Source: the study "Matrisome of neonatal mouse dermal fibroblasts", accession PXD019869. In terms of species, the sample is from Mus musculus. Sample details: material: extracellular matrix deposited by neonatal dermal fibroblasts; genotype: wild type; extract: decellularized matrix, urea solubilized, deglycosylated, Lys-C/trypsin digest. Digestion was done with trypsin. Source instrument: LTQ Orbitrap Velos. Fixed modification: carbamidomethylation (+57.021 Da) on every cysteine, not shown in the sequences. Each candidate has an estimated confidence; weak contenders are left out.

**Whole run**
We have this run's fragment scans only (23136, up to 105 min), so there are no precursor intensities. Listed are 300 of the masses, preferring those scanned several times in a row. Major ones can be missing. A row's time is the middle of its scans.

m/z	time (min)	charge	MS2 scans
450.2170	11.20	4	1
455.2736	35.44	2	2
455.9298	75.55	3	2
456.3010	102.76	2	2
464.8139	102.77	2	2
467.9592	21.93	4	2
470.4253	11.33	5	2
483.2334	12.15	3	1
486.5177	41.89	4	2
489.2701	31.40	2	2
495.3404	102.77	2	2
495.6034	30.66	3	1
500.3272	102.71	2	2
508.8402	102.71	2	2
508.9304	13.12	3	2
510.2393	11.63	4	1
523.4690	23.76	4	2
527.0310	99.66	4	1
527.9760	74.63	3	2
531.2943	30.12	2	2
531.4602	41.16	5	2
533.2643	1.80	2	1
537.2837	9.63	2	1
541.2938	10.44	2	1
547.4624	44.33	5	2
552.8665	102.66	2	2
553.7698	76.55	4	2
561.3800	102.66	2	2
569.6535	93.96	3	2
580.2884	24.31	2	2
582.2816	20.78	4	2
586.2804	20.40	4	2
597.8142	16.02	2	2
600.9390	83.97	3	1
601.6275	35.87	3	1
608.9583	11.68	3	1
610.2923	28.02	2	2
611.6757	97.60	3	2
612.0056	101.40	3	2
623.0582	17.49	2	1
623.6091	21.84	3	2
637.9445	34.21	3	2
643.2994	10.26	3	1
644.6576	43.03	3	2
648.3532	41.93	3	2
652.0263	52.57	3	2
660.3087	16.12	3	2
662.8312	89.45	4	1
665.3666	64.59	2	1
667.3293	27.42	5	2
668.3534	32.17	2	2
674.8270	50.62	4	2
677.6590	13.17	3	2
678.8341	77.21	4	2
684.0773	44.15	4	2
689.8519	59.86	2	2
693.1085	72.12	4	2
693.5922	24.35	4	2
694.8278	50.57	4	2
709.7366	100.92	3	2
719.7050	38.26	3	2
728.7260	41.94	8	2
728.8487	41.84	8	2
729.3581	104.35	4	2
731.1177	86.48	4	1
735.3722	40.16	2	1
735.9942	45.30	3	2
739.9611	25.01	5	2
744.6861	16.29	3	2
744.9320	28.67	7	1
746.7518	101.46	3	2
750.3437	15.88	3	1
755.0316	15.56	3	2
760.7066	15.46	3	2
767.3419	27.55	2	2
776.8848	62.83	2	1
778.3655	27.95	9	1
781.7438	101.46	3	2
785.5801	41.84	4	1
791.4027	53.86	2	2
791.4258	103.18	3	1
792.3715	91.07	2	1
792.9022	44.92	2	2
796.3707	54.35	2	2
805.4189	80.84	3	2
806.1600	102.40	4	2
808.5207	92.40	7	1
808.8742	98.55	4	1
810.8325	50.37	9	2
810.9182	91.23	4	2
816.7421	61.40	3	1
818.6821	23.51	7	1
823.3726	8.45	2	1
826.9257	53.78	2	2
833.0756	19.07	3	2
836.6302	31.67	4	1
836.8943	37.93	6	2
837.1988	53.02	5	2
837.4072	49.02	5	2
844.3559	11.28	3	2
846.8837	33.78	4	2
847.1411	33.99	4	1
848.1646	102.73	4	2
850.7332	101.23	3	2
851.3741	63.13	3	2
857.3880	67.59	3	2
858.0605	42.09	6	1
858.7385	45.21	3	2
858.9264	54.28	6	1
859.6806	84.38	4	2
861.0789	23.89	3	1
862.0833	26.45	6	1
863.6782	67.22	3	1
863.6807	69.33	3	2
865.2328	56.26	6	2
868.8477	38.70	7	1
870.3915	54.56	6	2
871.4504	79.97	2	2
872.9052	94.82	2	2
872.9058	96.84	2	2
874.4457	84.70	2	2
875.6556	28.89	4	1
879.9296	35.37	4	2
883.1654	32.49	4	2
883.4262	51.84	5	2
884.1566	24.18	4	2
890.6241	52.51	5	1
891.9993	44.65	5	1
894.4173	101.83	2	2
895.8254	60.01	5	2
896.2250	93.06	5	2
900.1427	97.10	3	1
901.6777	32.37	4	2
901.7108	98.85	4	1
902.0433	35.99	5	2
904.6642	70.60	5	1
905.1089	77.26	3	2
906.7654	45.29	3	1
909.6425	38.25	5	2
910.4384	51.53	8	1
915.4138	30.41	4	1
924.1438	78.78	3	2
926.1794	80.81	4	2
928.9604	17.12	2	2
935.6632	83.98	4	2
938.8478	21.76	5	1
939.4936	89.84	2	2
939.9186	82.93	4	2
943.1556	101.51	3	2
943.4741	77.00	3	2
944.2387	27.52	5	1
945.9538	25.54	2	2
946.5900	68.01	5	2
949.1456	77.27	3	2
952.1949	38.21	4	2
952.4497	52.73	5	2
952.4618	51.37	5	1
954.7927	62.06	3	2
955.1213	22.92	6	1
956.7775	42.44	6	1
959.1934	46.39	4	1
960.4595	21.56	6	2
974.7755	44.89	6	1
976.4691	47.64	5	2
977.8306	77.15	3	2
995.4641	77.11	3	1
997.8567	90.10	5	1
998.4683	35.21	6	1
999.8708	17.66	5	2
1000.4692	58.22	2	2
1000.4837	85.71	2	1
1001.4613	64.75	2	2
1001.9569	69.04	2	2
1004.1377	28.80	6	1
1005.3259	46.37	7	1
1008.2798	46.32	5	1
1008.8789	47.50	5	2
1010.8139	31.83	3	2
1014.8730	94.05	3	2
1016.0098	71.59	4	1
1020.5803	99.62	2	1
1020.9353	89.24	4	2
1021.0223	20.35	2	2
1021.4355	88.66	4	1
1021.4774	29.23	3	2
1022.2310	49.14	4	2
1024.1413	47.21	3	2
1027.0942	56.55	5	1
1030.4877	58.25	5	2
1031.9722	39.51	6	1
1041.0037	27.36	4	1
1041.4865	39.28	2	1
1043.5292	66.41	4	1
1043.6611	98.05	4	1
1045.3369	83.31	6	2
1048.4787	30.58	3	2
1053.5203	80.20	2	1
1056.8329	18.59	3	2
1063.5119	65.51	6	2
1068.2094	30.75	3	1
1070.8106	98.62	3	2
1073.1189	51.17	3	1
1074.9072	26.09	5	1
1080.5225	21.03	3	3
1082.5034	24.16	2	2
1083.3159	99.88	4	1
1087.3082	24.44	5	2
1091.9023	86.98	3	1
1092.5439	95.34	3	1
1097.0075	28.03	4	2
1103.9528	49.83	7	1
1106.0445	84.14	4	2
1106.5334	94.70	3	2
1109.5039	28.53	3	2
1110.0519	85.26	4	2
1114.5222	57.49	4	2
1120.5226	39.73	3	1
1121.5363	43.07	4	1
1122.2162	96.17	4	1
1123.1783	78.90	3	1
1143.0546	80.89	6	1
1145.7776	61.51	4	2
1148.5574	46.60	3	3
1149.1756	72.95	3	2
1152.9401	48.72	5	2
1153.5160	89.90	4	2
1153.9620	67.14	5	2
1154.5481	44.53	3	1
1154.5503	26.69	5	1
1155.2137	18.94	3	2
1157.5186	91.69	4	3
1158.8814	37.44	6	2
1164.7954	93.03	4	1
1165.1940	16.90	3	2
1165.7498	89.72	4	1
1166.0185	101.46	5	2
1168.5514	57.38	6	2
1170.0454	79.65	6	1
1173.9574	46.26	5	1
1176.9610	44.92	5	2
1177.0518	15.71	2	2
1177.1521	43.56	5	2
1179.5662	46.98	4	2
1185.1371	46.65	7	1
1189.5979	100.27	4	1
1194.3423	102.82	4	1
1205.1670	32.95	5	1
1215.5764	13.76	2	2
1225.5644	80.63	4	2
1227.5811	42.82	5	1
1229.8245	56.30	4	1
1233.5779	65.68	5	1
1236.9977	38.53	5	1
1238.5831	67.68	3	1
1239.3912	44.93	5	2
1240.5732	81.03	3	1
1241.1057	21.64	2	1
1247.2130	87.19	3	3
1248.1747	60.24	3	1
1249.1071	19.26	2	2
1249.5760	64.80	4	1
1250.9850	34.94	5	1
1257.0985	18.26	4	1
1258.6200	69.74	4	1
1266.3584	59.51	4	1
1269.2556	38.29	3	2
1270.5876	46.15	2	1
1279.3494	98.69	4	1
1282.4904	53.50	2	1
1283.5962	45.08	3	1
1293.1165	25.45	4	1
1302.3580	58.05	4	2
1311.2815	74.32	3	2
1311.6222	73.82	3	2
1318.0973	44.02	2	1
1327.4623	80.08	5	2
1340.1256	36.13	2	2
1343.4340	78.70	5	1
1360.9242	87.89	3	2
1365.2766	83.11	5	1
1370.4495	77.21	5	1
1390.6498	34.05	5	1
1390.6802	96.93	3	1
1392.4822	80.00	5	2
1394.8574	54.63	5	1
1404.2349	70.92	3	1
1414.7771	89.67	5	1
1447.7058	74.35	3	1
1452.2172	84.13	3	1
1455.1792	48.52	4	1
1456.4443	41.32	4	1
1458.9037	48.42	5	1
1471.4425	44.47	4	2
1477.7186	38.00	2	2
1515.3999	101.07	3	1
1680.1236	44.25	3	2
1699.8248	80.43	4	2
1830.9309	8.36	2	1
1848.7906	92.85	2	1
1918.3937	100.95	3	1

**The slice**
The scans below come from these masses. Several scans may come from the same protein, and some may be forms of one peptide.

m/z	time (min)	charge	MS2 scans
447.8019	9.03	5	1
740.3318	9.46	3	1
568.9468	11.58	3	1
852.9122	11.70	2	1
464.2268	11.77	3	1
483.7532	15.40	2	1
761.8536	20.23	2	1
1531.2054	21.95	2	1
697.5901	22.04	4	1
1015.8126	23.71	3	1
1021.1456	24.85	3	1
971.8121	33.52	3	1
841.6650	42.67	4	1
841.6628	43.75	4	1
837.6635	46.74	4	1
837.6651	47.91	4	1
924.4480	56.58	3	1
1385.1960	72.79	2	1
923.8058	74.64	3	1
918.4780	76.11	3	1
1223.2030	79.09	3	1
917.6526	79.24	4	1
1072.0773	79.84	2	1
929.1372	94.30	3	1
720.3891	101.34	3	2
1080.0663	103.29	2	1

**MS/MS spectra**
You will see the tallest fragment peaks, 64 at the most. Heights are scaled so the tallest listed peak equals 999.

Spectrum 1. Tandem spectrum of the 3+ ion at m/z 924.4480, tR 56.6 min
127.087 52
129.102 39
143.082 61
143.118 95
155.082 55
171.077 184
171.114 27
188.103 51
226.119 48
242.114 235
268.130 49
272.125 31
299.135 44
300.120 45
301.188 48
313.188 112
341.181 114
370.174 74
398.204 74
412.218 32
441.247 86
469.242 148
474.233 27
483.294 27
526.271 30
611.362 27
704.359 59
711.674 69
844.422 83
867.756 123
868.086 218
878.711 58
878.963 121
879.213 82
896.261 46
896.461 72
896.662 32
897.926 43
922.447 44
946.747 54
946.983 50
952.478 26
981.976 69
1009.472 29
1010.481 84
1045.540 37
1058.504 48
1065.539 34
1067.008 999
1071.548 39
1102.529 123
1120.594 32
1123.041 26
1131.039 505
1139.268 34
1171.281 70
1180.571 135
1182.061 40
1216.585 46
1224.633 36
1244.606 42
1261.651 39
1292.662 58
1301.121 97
Marked peaks:
y9^2+	398.204
y11^2+	469.242
y13	1065.539
y16^2+	704.359
y21^2+	897.926
y23^2+	981.976
y24^2+	1010.481
y25^2+	1067.008
y26^2+	1102.529
y27^2+	1131.039
y28^2+	1180.571
y30^2+	1244.606
y31^2+	1301.121
y31^3+	867.756
b2	171.114
b4	341.181
b5	412.218
y25-NH3^2+	1058.504
a2	143.118
a4	313.188
int. GP-CO	127.087
int. AA	143.082
int. GP	155.082
int. P(+15.99)G	171.077
int. GPA	226.119
int. P(+15.99)GA	242.114
int. P(+15.99)GP	268.130
int. GAP(+15.99)G	299.135
y31^3+ isotope	868.086
Plausible peptides:
1. GIP(+15.99)GAVGAP(+15.99)GPAGASGDRGEAGAAGPSGPAGPR - uncertain
Source protein: Collagen alpha-2(I) chain (Col1a2, Q01149), if the peptide is right

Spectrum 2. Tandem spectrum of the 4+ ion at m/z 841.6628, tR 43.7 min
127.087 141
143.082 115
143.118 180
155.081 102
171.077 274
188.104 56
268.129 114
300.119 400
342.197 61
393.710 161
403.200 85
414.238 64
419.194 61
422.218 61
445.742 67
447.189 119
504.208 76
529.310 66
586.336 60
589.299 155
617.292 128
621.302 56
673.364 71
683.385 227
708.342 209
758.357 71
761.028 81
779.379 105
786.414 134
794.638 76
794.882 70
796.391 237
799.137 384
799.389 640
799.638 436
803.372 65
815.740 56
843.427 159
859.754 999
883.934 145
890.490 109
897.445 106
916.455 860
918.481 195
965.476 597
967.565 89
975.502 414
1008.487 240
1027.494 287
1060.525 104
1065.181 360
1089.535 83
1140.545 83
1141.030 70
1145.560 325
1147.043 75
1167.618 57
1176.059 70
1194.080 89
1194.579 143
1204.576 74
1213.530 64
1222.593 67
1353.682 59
Marked peaks:
y5	529.310
y6	586.336
y7	673.364
y8	786.414
y8^2+	393.710
y9	843.427
y9^2+	422.218
y28^3+	859.754
y29^3+	897.445
y30^3+	916.455
y31^3+	965.476
y32^3+	1008.487
y33^3+	1027.494
y34^3+	1065.181
y34^4+	799.137
b6	617.292
y25-NH3^2+	1147.043
a2	143.118
a6	589.299
int. GP-CO	127.087
int. AA	143.082
int. GP	155.081
int. P(+15.99)G	171.077
int. P(+15.99)GP	268.129
int. P(+15.99)GE	300.119
int. P(+15.99)GEF	447.189
int. P(+15.99)GEFG	504.208
y34^4+ isotope	799.389
y34^4+ 2nd isotope	799.638
Plausible peptides:
1. GLP(+15.99)GEFGLP(+15.99)GPAGPRGERGTP(+15.99)GESGAAGP(+15.99)SGPIGSR - outside chance
Source protein: Collagen alpha-2(I) chain (Col1a2, Q01149), if the peptide is right

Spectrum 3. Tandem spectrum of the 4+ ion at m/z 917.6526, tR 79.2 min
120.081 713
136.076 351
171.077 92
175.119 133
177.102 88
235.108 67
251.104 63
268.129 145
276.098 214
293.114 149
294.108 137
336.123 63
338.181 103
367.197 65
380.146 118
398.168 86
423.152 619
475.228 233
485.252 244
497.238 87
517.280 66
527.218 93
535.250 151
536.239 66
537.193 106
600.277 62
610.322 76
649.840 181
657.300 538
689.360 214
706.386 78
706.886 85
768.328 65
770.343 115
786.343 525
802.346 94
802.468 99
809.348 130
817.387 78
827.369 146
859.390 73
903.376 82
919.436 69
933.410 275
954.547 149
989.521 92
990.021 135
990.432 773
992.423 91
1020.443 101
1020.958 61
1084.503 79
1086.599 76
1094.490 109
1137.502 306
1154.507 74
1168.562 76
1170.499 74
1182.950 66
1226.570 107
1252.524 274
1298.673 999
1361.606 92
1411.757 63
Marked peaks:
y1	175.119
y2	338.181
y3	485.252
y4	600.277
y5	657.300
y6	786.343
y7	933.410
y8	990.432
y9	1137.502
y10	1252.524
y19^2+	1020.443
b9	770.343
b10	827.369
b13	1094.490
b16	1361.606
y6-H2O	768.328
b6-H2O	527.218
b10-H2O	809.348
int. P(+15.99)G	171.077
int. GPP(+15.99)	268.129
int. PP(+15.99)GV	367.197
int. PP(+15.99)GPP(+15.99)G	535.250
imm F	120.081
imm Y	136.076
Plausible peptides:
1. GSQGSQGPAGPP(+15.99)GPP(+15.99)GPP(+15.99)GPP(+15.99)GVSGGGYDFGFEGDFYR - outside chance
Source protein: Collagen alpha-2(I) chain (Col1a2, Q01149), if the peptide is right

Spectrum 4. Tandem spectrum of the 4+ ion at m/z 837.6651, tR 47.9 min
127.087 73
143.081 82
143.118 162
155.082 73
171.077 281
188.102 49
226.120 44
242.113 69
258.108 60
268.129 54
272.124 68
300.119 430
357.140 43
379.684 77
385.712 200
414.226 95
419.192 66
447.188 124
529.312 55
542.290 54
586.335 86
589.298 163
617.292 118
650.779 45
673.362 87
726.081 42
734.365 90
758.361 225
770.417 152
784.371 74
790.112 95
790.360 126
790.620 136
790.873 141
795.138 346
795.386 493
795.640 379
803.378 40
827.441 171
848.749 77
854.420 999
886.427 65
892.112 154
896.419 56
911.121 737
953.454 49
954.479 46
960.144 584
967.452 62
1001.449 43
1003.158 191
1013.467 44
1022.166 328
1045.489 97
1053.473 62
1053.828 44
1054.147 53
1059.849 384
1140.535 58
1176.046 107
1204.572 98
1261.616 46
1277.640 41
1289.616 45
Marked peaks:
y5	529.312
y6	586.335
y7	673.362
y8	770.417
y8^2+	385.712
y9	827.441
y9^2+	414.226
y28^3+	854.420
y29^3+	892.112
y30^3+	911.121
y31^3+	960.144
y32^3+	1003.158
y33^3+	1022.166
y34^3+	1059.849
y34^4+	795.138
b6	617.292
b28^2+	1289.616
b14-H2O	1261.616
a2	143.118
a6	589.298
int. GP-CO	127.087
int. AA	143.081
int. GP	155.082
int. P(+15.99)G	171.077
int. GPA	226.120
int. GPS	242.113
int. P(+15.99)GP	268.129
int. GTP(+15.99)	272.124
int. P(+15.99)GE	300.119
int. P(+15.99)GEF	447.188
y34^4+ isotope	795.386
y34^4+ 2nd isotope	795.640
Plausible peptides:
1. GLP(+15.99)GEFGLP(+15.99)GPAGPRGERGTP(+15.99)GESGAAGPSGPIGSR - outside chance
Source protein: Collagen alpha-2(I) chain (Col1a2, Q01149), if the peptide is right

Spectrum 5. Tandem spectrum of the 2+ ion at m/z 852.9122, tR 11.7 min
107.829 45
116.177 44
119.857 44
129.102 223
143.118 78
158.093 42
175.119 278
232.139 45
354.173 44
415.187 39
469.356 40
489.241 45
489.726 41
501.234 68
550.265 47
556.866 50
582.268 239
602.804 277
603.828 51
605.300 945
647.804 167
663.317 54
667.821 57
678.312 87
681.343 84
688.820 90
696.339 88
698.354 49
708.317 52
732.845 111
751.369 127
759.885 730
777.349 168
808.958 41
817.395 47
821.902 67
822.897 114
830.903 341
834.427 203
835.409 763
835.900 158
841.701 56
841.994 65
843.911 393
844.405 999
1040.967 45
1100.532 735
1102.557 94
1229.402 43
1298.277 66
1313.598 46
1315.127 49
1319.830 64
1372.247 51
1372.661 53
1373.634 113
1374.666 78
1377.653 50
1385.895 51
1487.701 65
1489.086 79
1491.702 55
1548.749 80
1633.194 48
Marked peaks:
y1	175.119
y2	232.139
y6	605.300
y8	777.349
y12^2+	602.804
y15^2+	759.885
b5	501.234
b11	1100.532
y1-NH3	158.093
y14-NH3	1373.634
y15-NH3^2+	751.369
b4-H2O	354.173
b14-NH3^2+	678.312
p-H2O^2+	843.911
p-NH3^2+	844.405
Plausible peptides:
1. GEKGETGLRGDTGNTGR - probable
Source protein: Collagen alpha-2(I) chain (Col1a2, Q01149)

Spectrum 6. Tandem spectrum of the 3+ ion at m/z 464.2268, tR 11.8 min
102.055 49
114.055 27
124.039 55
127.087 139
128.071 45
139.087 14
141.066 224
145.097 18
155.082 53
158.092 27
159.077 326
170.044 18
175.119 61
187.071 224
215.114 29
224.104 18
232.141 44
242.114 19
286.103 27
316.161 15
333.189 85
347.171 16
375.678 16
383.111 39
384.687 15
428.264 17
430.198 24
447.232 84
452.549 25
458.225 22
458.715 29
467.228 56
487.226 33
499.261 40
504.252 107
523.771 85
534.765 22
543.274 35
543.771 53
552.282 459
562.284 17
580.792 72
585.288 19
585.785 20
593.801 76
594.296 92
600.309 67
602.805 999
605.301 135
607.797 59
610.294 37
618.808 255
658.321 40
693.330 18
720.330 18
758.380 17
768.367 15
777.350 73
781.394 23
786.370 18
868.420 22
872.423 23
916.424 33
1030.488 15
Relative to scan 5, this peptide measures about 314.15 Da lighter. The peaks in common include that scan's y1, y2, y6, y8 and y12^2+. Moved by the same mass: that scan's b11 to 786.370 (b8 here).
Marked peaks:
y1	175.119
y2	232.141
y3	333.189
y4	447.232
y5	504.252
y6	605.301
y7	720.330
y8	777.350
y9^2+	467.228
y10^2+	523.771
y11^2+	552.282
y12^2+	602.805
b2	187.071
b5	458.225
b8	786.370
y1-NH3	158.092
y2-NH3	215.114
y3-NH3	316.161
y5-NH3	487.226
y9-NH3	916.424
y9-NH3^2+	458.715
y11-H2O^2+	543.274
y11-NH3^2+	543.771
y12-H2O^2+	593.801
y12-NH3^2+	594.296
y13-H2O^2+	658.321
b8-H2O	768.367
b8-H2O^2+	384.687
a2	159.077
a8	758.380
int. TGLR	428.264
imm E	102.055
Plausible peptides:
1. GETGLRGDTGNTGR - secure
Source protein: Collagen alpha-2(I) chain (Col1a2, Q01149)

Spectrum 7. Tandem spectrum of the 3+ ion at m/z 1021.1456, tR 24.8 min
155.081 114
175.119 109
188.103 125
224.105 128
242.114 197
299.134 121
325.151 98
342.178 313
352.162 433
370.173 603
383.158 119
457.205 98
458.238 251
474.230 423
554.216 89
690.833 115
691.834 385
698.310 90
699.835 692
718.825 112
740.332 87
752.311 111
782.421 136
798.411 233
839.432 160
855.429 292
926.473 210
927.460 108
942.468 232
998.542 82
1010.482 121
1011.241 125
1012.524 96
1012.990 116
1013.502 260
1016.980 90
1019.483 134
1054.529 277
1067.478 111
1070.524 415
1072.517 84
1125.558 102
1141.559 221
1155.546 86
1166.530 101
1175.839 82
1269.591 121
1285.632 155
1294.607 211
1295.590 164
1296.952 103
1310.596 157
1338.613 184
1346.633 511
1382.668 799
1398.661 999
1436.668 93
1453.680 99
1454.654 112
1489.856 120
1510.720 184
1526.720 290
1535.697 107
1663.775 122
Marked peaks:
y1	175.119
y4	474.230
y8	798.411
y9	855.429
y10	942.468
y11	1013.502
y12	1070.524
y13	1141.559
y16	1398.661
y16^2+	699.835
y18	1526.720
y27^2+	1155.546
y31^2+	1346.633
b2	155.081
b3	242.114
b4	299.134
b5	370.173
b17^2+	718.825
b18	1535.697
b20	1663.775
b32^2+	1294.607
y4-NH3	457.205
y7-H2O^2+	342.178
y16-H2O^2+	690.833
b3-H2O	224.105
b5-H2O	352.162
int. P(+15.99)GPD	383.158
Plausible peptides:
1. GPSGAP(+15.99)GPDGNKGEAGAVGAP(+15.99)GSAGASGPGGLP(+15.99)GER - uncertain
2. GPSGAPGP(+15.99)DGNKGEAGAVGAP(+15.99)GSAGASGPGGLP(+15.99)GER - outside chance
Source protein: Collagen alpha-2(I) chain (Col1a2, Q01149), if the peptide is right

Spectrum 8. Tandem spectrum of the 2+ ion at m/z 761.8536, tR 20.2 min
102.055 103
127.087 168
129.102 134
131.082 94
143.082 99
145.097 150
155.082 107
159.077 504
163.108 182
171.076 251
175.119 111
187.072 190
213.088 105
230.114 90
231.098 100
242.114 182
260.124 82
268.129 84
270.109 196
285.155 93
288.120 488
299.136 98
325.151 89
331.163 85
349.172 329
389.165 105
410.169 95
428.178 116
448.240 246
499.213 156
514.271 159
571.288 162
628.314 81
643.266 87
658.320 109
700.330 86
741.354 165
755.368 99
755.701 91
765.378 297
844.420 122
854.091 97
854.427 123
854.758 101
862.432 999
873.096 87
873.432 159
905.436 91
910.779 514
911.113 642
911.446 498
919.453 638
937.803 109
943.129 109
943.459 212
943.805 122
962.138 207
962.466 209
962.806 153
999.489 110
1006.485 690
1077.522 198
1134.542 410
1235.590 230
Marked peaks: none made
Plausible peptides: no peptide assigned

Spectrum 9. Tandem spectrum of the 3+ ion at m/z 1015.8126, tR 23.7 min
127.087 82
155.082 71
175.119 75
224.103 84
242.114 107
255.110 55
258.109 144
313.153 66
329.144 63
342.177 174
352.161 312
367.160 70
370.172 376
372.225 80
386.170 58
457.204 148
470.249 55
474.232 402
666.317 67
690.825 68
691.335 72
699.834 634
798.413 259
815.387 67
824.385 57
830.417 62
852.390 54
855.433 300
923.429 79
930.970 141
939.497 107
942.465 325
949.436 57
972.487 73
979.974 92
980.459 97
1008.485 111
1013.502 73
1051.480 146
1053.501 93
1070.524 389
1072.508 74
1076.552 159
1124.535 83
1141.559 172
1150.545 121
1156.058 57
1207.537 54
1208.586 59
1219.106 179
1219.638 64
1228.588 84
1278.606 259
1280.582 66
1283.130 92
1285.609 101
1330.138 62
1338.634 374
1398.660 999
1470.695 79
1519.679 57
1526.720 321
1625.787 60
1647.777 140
Marked peaks:
y1	175.119
y4	474.232
y8	798.413
y9	855.433
y10	942.465
y11	1013.502
y12	1070.524
y13	1141.559
y14	1228.588
y15	1285.609
y16	1398.660
y16^2+	699.834
y18	1526.720
y19	1625.787
y31^2+	1338.634
b2	155.082
b3	242.114
b5	370.172
b20	1647.777
b20^2+	824.385
y4-NH3	457.204
y7-H2O^2+	342.177
y12-NH3	1053.501
y16-H2O^2+	690.825
b3-H2O	224.103
b5-H2O	352.161
b20-H2O^2+	815.387
a2	127.087
int. GEA	258.109
int. PSGA	313.153
int. EAGA	329.144
int. PGPD	367.160
int. P(+15.99)GSAG	386.170
Plausible peptides:
1. GPSGAPGPDGNKGEAGAVGAP(+15.99)GSAGASGPGGLP(+15.99)GER - uncertain
Source protein: Collagen alpha-2(I) chain (Col1a2, Q01149), if the peptide is right

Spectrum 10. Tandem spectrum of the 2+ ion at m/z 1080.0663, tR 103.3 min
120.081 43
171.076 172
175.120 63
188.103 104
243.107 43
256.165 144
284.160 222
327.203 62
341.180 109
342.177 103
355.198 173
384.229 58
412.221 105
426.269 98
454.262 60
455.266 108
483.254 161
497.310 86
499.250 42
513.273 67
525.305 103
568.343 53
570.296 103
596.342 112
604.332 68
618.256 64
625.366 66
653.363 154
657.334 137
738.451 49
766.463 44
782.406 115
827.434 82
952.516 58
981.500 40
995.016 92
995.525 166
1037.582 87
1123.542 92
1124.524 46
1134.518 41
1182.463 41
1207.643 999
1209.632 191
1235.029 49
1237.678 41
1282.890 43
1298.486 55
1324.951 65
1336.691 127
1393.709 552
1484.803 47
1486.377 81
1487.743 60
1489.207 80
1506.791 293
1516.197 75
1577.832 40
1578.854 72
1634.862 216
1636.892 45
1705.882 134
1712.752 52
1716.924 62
Marked peaks:
y1	175.120
y5	513.273
y6	570.296
y7	657.334
y9	827.434
y11	1037.582
y13	1207.643
y13^2+	604.332
y14	1336.691
y15	1393.709
y16	1506.791
y17	1577.832
y18	1634.862
y19	1705.882
y22^2+	995.016
b3	284.160
b4	341.180
b5	454.262
b6	525.305
b8	653.363
b11	952.516
b17-H2O	1484.803
a3	256.165
a5	426.269
a6	497.310
a8	625.366
int. P(+15.99)G	171.076
int. P(+15.99)GIA	355.198
int. P(+15.99)GIAG	412.221
int. P(+15.99)GIAGA	483.254
y22^2+ isotope	995.525
Plausible peptides:
1. GLP(+15.99)GIAGALGEP(+15.99)GPLGISGPP(+15.99)GAR - outside chance
Source protein: Collagen alpha-2(I) chain (Col1a2, Q01149), if the peptide is right

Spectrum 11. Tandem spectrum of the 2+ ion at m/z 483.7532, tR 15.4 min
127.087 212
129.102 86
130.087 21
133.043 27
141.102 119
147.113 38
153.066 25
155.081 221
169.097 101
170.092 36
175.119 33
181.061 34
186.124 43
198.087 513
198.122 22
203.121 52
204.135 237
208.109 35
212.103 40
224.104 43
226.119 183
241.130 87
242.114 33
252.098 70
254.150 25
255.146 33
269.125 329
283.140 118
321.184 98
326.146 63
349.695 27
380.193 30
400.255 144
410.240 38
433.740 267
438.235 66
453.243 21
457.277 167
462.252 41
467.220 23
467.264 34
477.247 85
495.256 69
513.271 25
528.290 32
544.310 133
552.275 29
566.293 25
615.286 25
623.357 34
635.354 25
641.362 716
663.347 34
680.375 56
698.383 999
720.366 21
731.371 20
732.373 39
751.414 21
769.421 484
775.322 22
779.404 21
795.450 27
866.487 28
Marked peaks:
y1	147.113
y2	204.135
y4	400.255
y5	457.277
y6	544.310
y7	641.362
y7^2+	321.184
y8	698.383
y8^2+	349.695
y9	769.421
y10^2+	433.740
b2	198.087
b3	269.125
b4	326.146
y1-H2O	129.102
y1-NH3	130.087
y2-H2O	186.124
y7-H2O	623.357
y8-H2O	680.375
y9-H2O	751.414
a2	170.092
a3	241.130
int. GP-CO	127.087
int. PA-CO	141.102
int. GP	155.081
int. PA	169.097
int. GPS-H2O	224.104
int. PAG	226.119
int. GPS	242.114
int. GPV	254.150
int. PSGPV	438.235
int. PSGPVG	495.256
Plausible peptides:
1. (+43.01)-GPAGPSGPVGK - favoured
Source protein: Collagen alpha-2(I) chain (Col1a2, Q01149), if the peptide is right

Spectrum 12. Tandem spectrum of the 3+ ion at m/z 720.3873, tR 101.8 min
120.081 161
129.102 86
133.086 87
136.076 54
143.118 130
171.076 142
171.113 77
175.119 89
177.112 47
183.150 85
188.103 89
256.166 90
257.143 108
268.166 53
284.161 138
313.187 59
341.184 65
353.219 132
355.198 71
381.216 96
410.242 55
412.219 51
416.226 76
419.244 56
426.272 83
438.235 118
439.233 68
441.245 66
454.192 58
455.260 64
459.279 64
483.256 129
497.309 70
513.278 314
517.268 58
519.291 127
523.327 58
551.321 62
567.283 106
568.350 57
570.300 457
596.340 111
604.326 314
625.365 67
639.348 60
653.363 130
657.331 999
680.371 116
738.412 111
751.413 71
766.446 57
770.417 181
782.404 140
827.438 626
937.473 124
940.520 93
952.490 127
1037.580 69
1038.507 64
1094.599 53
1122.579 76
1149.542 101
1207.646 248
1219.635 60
Marked peaks:
y1	175.119
y4	416.226
y5	513.278
y5^2+	257.143
y6	570.300
y7	657.331
y8	770.417
y9	827.438
y10	940.520
y11	1037.580
y11^2+	519.291
y12	1094.599
y13	1207.646
y13^2+	604.326
b2	171.113
b3	284.161
b4	341.184
b8	653.363
b9	766.446
b13	1122.579
b14	1219.635
a2	143.118
a3	256.166
a4	313.187
a8	625.365
int. P(+15.99)G	171.076
int. GPL	268.166
int. P(+15.99)GIA	355.198
int. P(+15.99)GPL	381.216
int. P(+15.99)GIAG	412.219
int. P(+15.99)GPLG	438.235
int. P(+15.99)GIAGA	483.256
int. P(+15.99)GPLGI	551.321
Plausible peptides:
1. GLP(+15.99)GIAGALGEP(+15.99)GPLGISGPP(+15.99)GAR - favoured
Source protein: Collagen alpha-2(I) chain (Col1a2, Q01149), if the peptide is right

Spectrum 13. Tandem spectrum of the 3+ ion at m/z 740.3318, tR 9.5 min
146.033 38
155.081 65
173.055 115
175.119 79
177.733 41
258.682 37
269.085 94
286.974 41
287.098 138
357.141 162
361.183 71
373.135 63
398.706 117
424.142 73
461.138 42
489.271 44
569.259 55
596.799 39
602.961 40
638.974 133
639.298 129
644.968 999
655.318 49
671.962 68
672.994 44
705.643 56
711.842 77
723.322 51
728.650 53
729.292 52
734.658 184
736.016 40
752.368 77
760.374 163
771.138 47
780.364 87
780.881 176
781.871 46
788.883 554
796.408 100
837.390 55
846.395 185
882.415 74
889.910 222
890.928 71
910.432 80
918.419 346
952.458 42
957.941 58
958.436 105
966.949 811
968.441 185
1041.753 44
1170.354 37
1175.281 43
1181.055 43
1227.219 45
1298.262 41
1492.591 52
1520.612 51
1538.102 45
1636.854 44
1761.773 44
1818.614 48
Marked peaks:
y1	175.119
y3	361.183
y4	489.271
y7	796.408
y7^2+	398.706
y12^2+	655.318
y13^2+	711.842
y14^2+	760.374
y15^2+	788.883
y16^2+	846.395
y17^2+	889.910
y18^2+	918.419
y19^2+	966.949
y19^3+	644.968
b2	173.055
b3	287.098
y15-NH3^2+	780.364
y16-H2O^2+	837.390
y17-NH3	1761.773
y19-H2O^2+	957.941
b3-H2O	269.085
b5-NH3	424.142
p-NH3^3+	734.658
int. PG	155.081
int. PGSD	357.141
y19-H2O^2+ isotope	958.436
Plausible peptides:
1. DGNPGSDGPP(+15.99)GRDGQP(+15.99)GHKGER - favoured
Source protein: Collagen alpha-2(I) chain (Col1a2, Q01149), if the peptide is right

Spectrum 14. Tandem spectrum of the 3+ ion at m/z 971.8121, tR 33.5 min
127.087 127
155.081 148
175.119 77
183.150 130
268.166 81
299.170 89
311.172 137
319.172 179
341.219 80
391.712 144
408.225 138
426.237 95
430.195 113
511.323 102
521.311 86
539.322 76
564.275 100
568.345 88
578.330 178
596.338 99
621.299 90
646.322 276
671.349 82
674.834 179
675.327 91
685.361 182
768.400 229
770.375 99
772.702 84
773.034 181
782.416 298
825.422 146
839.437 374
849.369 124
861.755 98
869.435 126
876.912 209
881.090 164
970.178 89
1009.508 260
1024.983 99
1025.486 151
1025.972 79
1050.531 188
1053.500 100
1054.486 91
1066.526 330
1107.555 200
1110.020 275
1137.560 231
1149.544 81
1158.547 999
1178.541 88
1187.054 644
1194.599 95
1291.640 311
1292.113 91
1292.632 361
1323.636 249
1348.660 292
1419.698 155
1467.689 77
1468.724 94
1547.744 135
Marked peaks:
y1	175.119
y3	319.172
y7	685.361
y8	782.416
y8^2+	391.712
y9	839.437
y11	1050.531
y12	1107.555
y14	1291.640
y14^2+	646.322
y15	1348.660
y15^2+	674.834
y16	1419.698
y18	1547.744
b3	299.170
b25^2+	1066.526
int. GPVG	311.172
y14 isotope	1292.632
Plausible peptides:
1. GP(+15.99)KGENGIVGPTGSVGAAGPSGPNGPP(+15.99)GPVGSR - outside chance
2. GPKGENGIVGP(+15.99)TGSVGAAGPSGPNGPP(+15.99)GPVGSR - outside chance
Source protein: Collagen alpha-2(I) chain (Col1a2, Q01149), if the peptide is right

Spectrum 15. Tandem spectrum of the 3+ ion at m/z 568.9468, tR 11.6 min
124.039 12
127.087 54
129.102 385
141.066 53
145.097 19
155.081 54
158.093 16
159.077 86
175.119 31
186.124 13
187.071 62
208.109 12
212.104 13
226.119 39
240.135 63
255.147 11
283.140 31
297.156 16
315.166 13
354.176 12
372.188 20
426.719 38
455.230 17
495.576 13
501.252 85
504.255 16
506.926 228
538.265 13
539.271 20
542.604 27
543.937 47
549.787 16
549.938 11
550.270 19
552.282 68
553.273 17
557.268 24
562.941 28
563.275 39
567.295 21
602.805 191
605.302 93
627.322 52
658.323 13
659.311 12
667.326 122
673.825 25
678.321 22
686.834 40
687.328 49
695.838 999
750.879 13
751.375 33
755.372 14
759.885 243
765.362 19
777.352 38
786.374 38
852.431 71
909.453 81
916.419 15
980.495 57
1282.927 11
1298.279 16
The same neutral mass as scan 5, at another charge and at about the same time. Shared peaks include scan 5's y1, y6, y8, y12^2+ and y15^2+.
Marked peaks:
y1	175.119
y5	504.255
y6	605.302
y8	777.352
y11^2+	552.282
y12^2+	602.805
y13^2+	667.326
y14^2+	695.838
y15^2+	759.885
y15^3+	506.926
y16^3+	549.938
b2	187.071
b3	315.166
b4	372.188
b14^2+	686.834
y1-NH3	158.093
y9-NH3	916.419
y13-H2O^2+	658.323
y14-NH3^2+	687.328
y15-H2O^2+	750.879
y15-NH3^2+	751.375
b3-H2O	297.156
b4-H2O	354.176
b14-NH3^2+	678.321
a2	159.077
p-H2O^3+	562.941
p-NH3^3+	563.275
int. KG	186.124
y16^3+ isotope	550.270
Plausible peptides:
1. GEKGETGLRGDTGNTGR - secure
Source protein: Collagen alpha-2(I) chain (Col1a2, Q01149)

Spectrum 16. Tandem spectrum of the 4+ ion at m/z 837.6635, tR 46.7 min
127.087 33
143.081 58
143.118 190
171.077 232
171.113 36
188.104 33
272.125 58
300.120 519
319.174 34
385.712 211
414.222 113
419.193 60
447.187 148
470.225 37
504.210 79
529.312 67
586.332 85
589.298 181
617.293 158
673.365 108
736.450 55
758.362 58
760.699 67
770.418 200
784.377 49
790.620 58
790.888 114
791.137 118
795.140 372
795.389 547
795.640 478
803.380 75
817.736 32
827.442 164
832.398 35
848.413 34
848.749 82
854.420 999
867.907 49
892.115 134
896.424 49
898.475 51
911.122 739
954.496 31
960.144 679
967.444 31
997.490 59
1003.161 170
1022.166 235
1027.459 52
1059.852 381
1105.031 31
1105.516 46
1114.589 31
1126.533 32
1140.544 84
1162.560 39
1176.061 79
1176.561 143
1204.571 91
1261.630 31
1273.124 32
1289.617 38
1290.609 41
Marked peaks:
y3	319.174
y5	529.312
y6	586.332
y7	673.365
y8	770.418
y8^2+	385.712
y9	827.442
y9^2+	414.222
y10	898.475
y28^3+	854.420
y29^3+	892.115
y30^3+	911.122
y31^3+	960.144
y32^3+	1003.161
y33^3+	1022.166
y34^3+	1059.852
y34^4+	795.140
b2	171.113
b5	470.225
b6	617.293
b28^2+	1289.617
b14-H2O	1261.630
a2	143.118
a6	589.298
int. AA	143.081
int. P(+15.99)G	171.077
int. GTP(+15.99)	272.125
int. P(+15.99)GE	300.120
int. P(+15.99)GEF	447.187
int. P(+15.99)GEFG	504.210
y34^4+ isotope	795.389
y34^4+ 2nd isotope	795.640
Plausible peptides:
1. GLP(+15.99)GEFGLP(+15.99)GPAGPRGERGTP(+15.99)GESGAAGPSGPIGSR - outside chance
Source protein: Collagen alpha-2(I) chain (Col1a2, Q01149), if the peptide is right

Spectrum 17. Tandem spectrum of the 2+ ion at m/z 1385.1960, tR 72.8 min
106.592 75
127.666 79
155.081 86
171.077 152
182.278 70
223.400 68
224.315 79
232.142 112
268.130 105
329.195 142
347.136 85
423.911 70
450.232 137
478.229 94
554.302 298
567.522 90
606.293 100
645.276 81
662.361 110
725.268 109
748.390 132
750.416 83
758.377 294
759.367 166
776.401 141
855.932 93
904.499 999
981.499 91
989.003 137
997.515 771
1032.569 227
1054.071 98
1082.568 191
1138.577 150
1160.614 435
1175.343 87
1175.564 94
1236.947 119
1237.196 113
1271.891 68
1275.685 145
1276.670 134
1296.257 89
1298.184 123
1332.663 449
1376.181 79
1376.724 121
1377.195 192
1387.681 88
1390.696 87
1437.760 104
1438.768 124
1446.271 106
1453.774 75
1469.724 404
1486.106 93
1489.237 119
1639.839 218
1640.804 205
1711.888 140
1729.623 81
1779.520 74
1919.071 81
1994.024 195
Marked peaks:
y3	329.195
y6	554.302
y8	750.416
y10	904.499
y12	1032.569
y13	1160.614
y15	1332.663
y16	1469.724
y18	1639.839
y19^2+	855.932
y22	1994.024
y22^2+	997.515
y23^2+	1054.071
y24^2+	1082.568
b5	478.229
b6	606.293
b8	776.401
b15	1437.760
y22-NH3^2+	989.003
b4-H2O	347.136
b8-H2O	758.377
b8-NH3	759.367
a5	450.232
p-H2O^2+	1376.181
int. PG	155.081
int. P(+15.99)G	171.077
b15 isotope	1438.768
Plausible peptides:
1. GYSGLQGLP(+15.99)GLAGLHGDQGAPGPVGPAGPR - uncertain
Source protein: Collagen alpha-2(I) chain (Col1a2, Q01149), if the peptide is right

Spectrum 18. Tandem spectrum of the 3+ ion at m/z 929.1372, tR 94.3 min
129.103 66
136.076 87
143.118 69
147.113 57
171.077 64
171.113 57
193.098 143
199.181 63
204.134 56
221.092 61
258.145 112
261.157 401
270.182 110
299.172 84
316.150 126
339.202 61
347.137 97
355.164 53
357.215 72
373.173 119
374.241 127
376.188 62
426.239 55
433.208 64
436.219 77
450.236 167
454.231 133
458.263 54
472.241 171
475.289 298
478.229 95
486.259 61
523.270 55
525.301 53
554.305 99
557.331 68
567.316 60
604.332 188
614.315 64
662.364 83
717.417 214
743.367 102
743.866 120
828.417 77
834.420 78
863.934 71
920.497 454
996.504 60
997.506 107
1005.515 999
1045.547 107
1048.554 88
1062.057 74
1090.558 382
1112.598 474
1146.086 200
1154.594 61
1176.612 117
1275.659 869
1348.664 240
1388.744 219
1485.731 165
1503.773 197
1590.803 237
Marked peaks:
y6	554.305
y10	920.497
y12	1048.554
y13	1176.612
y15	1348.664
y16	1485.731
y16^2+	743.367
y18^2+	828.417
y19^2+	863.934
y22^2+	1005.515
y23^2+	1062.057
y24^2+	1090.558
y25^2+	1154.594
b2	221.092
b5	478.229
y22-H2O^2+	996.504
y25-NH3^2+	1146.086
b4-H2O	347.137
a2	193.098
a5	450.236
int. SGL	258.145
int. GLQ	299.172
int. P(+15.99)GLAGL	525.301
imm Y	136.076
y16^2+ isotope	743.866
Plausible peptides:
1. GYSGLQGLP(+15.99)GLAGLHGDQGAP(+15.99)GPVGPAGPR - outside chance
Source protein: Collagen alpha-2(I) chain (Col1a2, Q01149), if the peptide is right

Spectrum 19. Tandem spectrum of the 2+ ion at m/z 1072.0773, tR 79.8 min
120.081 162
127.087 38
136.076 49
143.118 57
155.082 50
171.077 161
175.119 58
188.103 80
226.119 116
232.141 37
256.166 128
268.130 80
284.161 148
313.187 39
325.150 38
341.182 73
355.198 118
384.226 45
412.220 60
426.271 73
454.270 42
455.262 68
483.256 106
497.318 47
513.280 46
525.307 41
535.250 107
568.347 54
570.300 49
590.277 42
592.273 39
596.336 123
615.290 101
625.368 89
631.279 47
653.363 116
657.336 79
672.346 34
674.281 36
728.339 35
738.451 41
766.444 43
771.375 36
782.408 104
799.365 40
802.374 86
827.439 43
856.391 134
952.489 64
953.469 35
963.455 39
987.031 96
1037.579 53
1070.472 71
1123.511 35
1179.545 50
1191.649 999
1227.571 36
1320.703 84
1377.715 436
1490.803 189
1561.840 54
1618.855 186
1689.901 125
Marked peaks:
y1	175.119
y5	513.280
y6	570.300
y7	657.336
y9	827.439
y11	1037.579
y13	1191.649
y13^2+	596.336
y14	1320.703
y15	1377.715
y16	1490.803
y17	1561.840
y18	1618.855
y19	1689.901
y22^2+	987.031
b3	284.161
b4	341.182
b5	454.270
b6	525.307
b8	653.363
b9	766.444
a2	143.118
a3	256.166
a4	313.187
a5	426.271
a8	625.368
a9	738.451
int. PG-CO	127.087
int. PG	155.082
int. P(+15.99)G	171.077
int. GPP(+15.99)	268.130
int. GPP(+15.99)G	325.150
int. P(+15.99)GIA	355.198
int. P(+15.99)GIAG	412.220
int. P(+15.99)GIAGA	483.256
Plausible peptides:
1. GLP(+15.99)GIAGALGEPGPLGISGPP(+15.99)GAR - favoured
Source protein: Collagen alpha-2(I) chain (Col1a2, Q01149), if the peptide is right

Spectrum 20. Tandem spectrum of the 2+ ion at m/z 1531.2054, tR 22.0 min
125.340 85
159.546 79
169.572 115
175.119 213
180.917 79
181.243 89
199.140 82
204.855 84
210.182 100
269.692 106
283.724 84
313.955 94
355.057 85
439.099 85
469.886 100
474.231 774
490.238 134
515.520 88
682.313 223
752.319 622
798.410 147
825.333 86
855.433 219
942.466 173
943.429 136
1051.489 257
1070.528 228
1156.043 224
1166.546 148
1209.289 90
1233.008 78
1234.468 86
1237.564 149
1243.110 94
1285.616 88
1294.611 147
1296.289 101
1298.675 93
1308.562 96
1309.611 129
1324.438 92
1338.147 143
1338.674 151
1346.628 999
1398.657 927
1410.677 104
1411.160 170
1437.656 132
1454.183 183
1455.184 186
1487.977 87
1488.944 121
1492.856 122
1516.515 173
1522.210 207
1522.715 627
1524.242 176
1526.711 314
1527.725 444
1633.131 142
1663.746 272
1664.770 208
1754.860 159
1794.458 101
Marked peaks:
y1	175.119
y4	474.231
y8	798.410
y9	855.433
y10	942.466
y12	1070.528
y15	1285.616
y16	1398.657
y18	1526.711
y31^2+	1346.628
y33^2+	1410.677
y34^2+	1454.183
b9	752.319
b12	1051.489
b14	1237.564
b15	1308.562
b20	1663.746
b32^2+	1294.611
p-H2O^2+	1522.210
p-NH3^2+	1522.715
y18 isotope	1527.725
Plausible peptides:
1. GPSGAP(+15.99)GPDGNKGEAGAVGAP(+15.99)GSAGASGPGGLP(+15.99)GER - outside chance
Source protein: Collagen alpha-2(I) chain (Col1a2, Q01149), if the peptide is right

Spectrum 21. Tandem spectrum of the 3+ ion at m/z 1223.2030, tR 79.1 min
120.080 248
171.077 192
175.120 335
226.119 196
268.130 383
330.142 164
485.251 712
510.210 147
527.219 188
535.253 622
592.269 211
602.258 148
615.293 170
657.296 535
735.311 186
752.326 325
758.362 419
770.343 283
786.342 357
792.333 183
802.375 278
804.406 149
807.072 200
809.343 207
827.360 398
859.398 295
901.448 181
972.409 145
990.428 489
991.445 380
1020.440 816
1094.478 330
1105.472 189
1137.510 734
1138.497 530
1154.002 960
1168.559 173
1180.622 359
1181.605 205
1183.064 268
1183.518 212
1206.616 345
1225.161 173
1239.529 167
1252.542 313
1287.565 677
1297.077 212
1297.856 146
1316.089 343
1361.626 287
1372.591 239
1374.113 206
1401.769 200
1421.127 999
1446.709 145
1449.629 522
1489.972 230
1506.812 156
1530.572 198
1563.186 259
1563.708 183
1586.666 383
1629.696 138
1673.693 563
Marked peaks:
y1	175.120
y3	485.251
y5	657.296
y6	786.342
y8	990.428
y9	1137.510
y10	1252.542
y14	1586.666
y15	1673.693
y19^2+	1020.440
y21^2+	1105.472
y22^2+	1154.002
y25^2+	1287.565
y26^2+	1316.089
y27^2+	1372.591
y28^2+	1421.127
y29^2+	1449.629
b4	330.142
b7	602.258
b9	770.343
b10	827.360
b13	1094.478
b16	1361.626
y8-H2O	972.409
b6-H2O	527.219
b9-H2O	752.326
b10-H2O	809.343
int. P(+15.99)G	171.077
int. GPA	226.119
int. GPP(+15.99)	268.130
int. PP(+15.99)GPP(+15.99)G	535.253
imm F	120.080
Plausible peptides:
1. GSQGSQGPAGPP(+15.99)GPP(+15.99)GPP(+15.99)GPP(+15.99)GVSGGGYDFGFEGDFYR - uncertain
Source protein: Collagen alpha-2(I) chain (Col1a2, Q01149), if the peptide is right

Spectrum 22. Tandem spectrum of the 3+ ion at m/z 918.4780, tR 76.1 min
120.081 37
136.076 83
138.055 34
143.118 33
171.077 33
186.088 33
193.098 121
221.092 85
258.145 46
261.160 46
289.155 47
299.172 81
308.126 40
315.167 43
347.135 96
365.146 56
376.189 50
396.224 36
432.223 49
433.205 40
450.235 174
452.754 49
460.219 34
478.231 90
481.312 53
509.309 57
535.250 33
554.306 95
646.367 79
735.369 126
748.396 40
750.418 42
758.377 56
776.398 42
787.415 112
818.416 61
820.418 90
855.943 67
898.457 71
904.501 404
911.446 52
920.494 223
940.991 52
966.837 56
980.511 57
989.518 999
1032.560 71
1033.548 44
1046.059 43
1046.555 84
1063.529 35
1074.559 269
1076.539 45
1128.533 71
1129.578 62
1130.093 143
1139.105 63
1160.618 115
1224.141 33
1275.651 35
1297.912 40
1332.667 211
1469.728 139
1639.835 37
Marked peaks:
y6	554.306
y10	904.501
y10^2+	452.754
y12	1032.560
y13	1160.618
y14	1275.651
y15	1332.667
y16	1469.728
y16^2+	735.369
y18	1639.835
y18^2+	820.418
y19^2+	855.943
y21^2+	940.991
y22^2+	989.518
y23^2+	1046.059
b2	221.092
b3	308.126
b4	365.146
b5	478.231
b8	776.398
y22-H2O^2+	980.511
y25-NH3^2+	1130.093
b4-H2O	347.135
b5-H2O	460.219
b8-H2O	758.377
a2	193.098
a5	450.235
a8	748.396
int. QG	186.088
int. SGL	258.145
int. GLQ	299.172
int. QGLP	396.224
int. PGLAGL	509.309
imm Y	136.076
y23^2+ isotope	1046.555
Plausible peptides:
1. GYSGLQGLPGLAGLHGDQGAPGPVGPAGPR - secure
Source protein: Collagen alpha-2(I) chain (Col1a2, Q01149)

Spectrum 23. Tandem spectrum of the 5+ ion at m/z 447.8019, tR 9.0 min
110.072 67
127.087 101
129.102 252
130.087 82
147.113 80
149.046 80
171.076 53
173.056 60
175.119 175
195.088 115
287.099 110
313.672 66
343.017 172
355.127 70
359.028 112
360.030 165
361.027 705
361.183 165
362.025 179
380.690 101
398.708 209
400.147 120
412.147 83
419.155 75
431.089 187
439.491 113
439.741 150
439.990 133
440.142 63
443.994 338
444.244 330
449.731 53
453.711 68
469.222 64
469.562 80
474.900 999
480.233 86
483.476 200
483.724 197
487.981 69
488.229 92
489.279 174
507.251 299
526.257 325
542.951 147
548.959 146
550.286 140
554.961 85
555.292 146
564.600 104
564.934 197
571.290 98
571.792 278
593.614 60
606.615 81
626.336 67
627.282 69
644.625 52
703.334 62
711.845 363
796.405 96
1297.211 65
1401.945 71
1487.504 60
Marked peaks:
y1	175.119
y3	361.183
y4	489.279
y5	626.336
y5^2+	313.672
y7	796.405
y7^2+	398.708
y13^2+	711.845
y13^3+	474.900
y14^3+	507.251
y15^3+	526.257
y16^3+	564.600
y17^3+	593.614
b2	173.056
b3	287.099
b4	400.147
y13-NH3^2+	703.334
b5-NH3	440.142
int. P(+15.99)GRDGQ	627.282
imm H	110.072
y16^3+ isotope	564.934
Plausible peptides:
1. DGNP(+15.99)GSDGPP(+15.99)GRDGQP(+15.99)GHKGER - favoured
Source protein: Collagen alpha-2(I) chain (Col1a2, Q01149), if the peptide is right

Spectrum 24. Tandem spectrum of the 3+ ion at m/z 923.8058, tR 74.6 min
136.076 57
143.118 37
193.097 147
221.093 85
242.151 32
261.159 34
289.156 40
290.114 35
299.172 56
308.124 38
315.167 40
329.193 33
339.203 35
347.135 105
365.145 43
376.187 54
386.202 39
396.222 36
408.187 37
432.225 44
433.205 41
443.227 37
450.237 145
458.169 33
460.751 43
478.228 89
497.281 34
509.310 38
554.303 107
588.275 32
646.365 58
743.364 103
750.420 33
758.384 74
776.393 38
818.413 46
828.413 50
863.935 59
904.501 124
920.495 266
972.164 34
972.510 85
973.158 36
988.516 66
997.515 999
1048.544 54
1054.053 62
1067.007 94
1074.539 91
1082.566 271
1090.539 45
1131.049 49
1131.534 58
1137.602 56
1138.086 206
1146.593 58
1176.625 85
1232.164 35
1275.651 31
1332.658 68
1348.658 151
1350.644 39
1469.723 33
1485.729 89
Marked peaks: none made
Plausible peptides: none found

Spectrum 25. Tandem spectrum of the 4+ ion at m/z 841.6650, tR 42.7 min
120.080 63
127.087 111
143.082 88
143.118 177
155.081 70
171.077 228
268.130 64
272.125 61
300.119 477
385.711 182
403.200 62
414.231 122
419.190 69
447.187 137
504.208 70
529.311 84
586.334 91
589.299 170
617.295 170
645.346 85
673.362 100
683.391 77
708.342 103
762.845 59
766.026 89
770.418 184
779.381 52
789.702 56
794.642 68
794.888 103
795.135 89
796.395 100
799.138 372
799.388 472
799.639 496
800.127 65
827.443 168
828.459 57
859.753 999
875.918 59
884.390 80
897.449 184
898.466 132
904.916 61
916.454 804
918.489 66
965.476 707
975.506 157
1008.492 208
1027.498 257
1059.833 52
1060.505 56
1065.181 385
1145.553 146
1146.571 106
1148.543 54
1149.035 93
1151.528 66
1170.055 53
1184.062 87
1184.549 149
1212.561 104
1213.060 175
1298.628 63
Marked peaks:
y5	529.311
y6	586.334
y7	673.362
y8	770.418
y8^2+	385.711
y9	827.443
y10	898.466
y28^3+	859.753
y30^3+	916.454
y31^3+	965.476
y32^3+	1008.492
y33^3+	1027.498
y34^3+	1065.181
y34^4+	799.138
b6	617.295
b18^2+	897.449
a2	143.118
a6	589.299
int. GP-CO	127.087
int. AA	143.082
int. GP	155.081
int. P(+15.99)G	171.077
int. GTP(+15.99)	272.125
int. P(+15.99)GE	300.119
int. P(+15.99)GEF	447.187
int. P(+15.99)GEFG	504.208
imm F	120.080
y34^4+ isotope	799.388
y34^4+ 2nd isotope	799.639
Plausible peptides:
1. GLP(+15.99)GEFGLP(+15.99)GP(+15.99)AGPRGERGTP(+15.99)GESGAAGPSGPIGSR - outside chance
2. GLP(+15.99)GEFGLP(+15.99)GPAGP(+15.99)RGERGTP(+15.99)GESGAAGPSGPIGSR - outside chance
Source protein: Collagen alpha-2(I) chain (Col1a2, Q01149), if the peptide is right

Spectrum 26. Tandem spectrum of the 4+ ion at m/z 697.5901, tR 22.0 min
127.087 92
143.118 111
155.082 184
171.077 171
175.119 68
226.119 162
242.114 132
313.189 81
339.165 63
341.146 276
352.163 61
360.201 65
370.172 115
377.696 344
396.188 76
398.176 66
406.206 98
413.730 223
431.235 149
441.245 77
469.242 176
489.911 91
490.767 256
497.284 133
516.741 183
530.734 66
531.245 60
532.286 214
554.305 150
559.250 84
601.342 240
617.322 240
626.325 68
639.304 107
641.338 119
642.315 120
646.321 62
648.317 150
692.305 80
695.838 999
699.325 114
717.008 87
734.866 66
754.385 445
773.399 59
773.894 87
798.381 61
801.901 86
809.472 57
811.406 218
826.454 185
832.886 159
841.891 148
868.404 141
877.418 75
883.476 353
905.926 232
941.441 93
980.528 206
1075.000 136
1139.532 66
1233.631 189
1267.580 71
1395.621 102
Marked peaks:
y1	175.119
y5	497.284
y6	554.305
y7	641.338
y8	754.385
y8^2+	377.696
y9	811.406
y9^2+	406.206
y18^2+	798.381
y19^2+	841.891
y20^2+	877.418
y21^2+	905.926
y22^2+	941.441
y25^2+	1075.000
y25^3+	717.008
y19-H2O^2+	832.886
y20-H2O^2+	868.404
a2	143.118
int. GPA	226.119
int. P(+15.99)GA	242.114
int. AP(+15.99)GP	339.165
int. P(+15.99)GPAG	396.188
int. P(+15.99)GAVGA	469.242
Plausible peptides:
1. GIP(+15.99)GAVGAP(+15.99)GPAGASGDRGEAGAAGP(+15.99)SGPAGPR - outside chance
Source protein: Collagen alpha-2(I) chain (Col1a2, Q01149), if the peptide is right

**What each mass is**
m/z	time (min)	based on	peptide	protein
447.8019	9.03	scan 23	DGNP(+15.99)GSDGPP(+15.99)GRDGQP(+15.99)GHKGER (uncertain)	Col1a2, if the peptide is right
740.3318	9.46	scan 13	DGNPGSDGPP(+15.99)GRDGQP(+15.99)GHKGER (uncertain)	Col1a2, if the peptide is right
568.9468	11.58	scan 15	GEKGETGLRGDTGNTGR	Col1a2
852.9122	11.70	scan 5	GEKGETGLRGDTGNTGR	Col1a2
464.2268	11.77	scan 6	GETGLRGDTGNTGR	Col1a2
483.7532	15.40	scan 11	(+43.01)-GPAGPSGPVGK (uncertain)	Col1a2, if the peptide is right
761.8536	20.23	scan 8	unassigned	-
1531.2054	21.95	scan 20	GPSGAP(+15.99)GPDGNKGEAGAVGAP(+15.99)GSAGASGPGGLP(+15.99)GER (only a guess)	Col1a2, if the peptide is right
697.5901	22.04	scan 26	GIP(+15.99)GAVGAP(+15.99)GPAGASGDRGEAGAAGP(+15.99)SGPAGPR (only a guess)	Col1a2, if the peptide is right
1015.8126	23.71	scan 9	GPSGAPGPDGNKGEAGAVGAP(+15.99)GSAGASGPGGLP(+15.99)GER (only a guess)	Col1a2, if the peptide is right
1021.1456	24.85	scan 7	GPSGAP(+15.99)GPDGNKGEAGAVGAP(+15.99)GSAGASGPGGLP(+15.99)GER (only a guess)	Col1a2, if the peptide is right
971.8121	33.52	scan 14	GP(+15.99)KGENGIVGPTGSVGAAGPSGPNGPP(+15.99)GPVGSR (only a guess)	Col1a2, if the peptide is right
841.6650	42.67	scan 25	GLP(+15.99)GEFGLP(+15.99)GP(+15.99)AGPRGERGTP(+15.99)GESGAAGPSGPIGSR (only a guess)	Col1a2, if the peptide is right
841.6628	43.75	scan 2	GLP(+15.99)GEFGLP(+15.99)GPAGPRGERGTP(+15.99)GESGAAGP(+15.99)SGPIGSR (only a guess)	Col1a2, if the peptide is right
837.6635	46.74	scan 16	GLP(+15.99)GEFGLP(+15.99)GPAGPRGERGTP(+15.99)GESGAAGPSGPIGSR (only a guess)	Col1a2, if the peptide is right
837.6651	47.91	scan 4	GLP(+15.99)GEFGLP(+15.99)GPAGPRGERGTP(+15.99)GESGAAGPSGPIGSR (only a guess)	Col1a2, if the peptide is right
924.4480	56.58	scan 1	GIP(+15.99)GAVGAP(+15.99)GPAGASGDRGEAGAAGPSGPAGPR (only a guess)	Col1a2, if the peptide is right
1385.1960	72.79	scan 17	GYSGLQGLP(+15.99)GLAGLHGDQGAPGPVGPAGPR (only a guess)	Col1a2, if the peptide is right
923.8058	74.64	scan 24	unassigned	-
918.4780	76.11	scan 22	GYSGLQGLPGLAGLHGDQGAPGPVGPAGPR	Col1a2
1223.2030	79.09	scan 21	GSQGSQGPAGPP(+15.99)GPP(+15.99)GPP(+15.99)GPP(+15.99)GVSGGGYDFGFEGDFYR (uncertain)	Col1a2, if the peptide is right
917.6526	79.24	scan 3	GSQGSQGPAGPP(+15.99)GPP(+15.99)GPP(+15.99)GPP(+15.99)GVSGGGYDFGFEGDFYR (only a guess)	Col1a2, if the peptide is right
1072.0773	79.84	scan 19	GLP(+15.99)GIAGALGEPGPLGISGPP(+15.99)GAR (uncertain)	Col1a2, if the peptide is right
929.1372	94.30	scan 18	GYSGLQGLP(+15.99)GLAGLHGDQGAP(+15.99)GPVGPAGPR (only a guess)	Col1a2, if the peptide is right
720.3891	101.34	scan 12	GLP(+15.99)GIAGALGEP(+15.99)GPLGISGPP(+15.99)GAR (uncertain)	Col1a2, if the peptide is right
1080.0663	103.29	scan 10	GLP(+15.99)GIAGALGEP(+15.99)GPLGISGPP(+15.99)GAR (only a guess)	Col1a2, if the peptide is right

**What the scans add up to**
- Scans 5, 6, 15 and 22: 3 peptides of Collagen alpha-2(I) chain (Col1a2, Q01149). These scans cover residues 661-677 and 1030-1059 of its 1372 residues. Scans 1, 2, 3, 4, 7, 9, 10, 11, 12, 13, 14, 16, 17, 18, 19, 20, 21, 23, 25 and 26 may belong here too.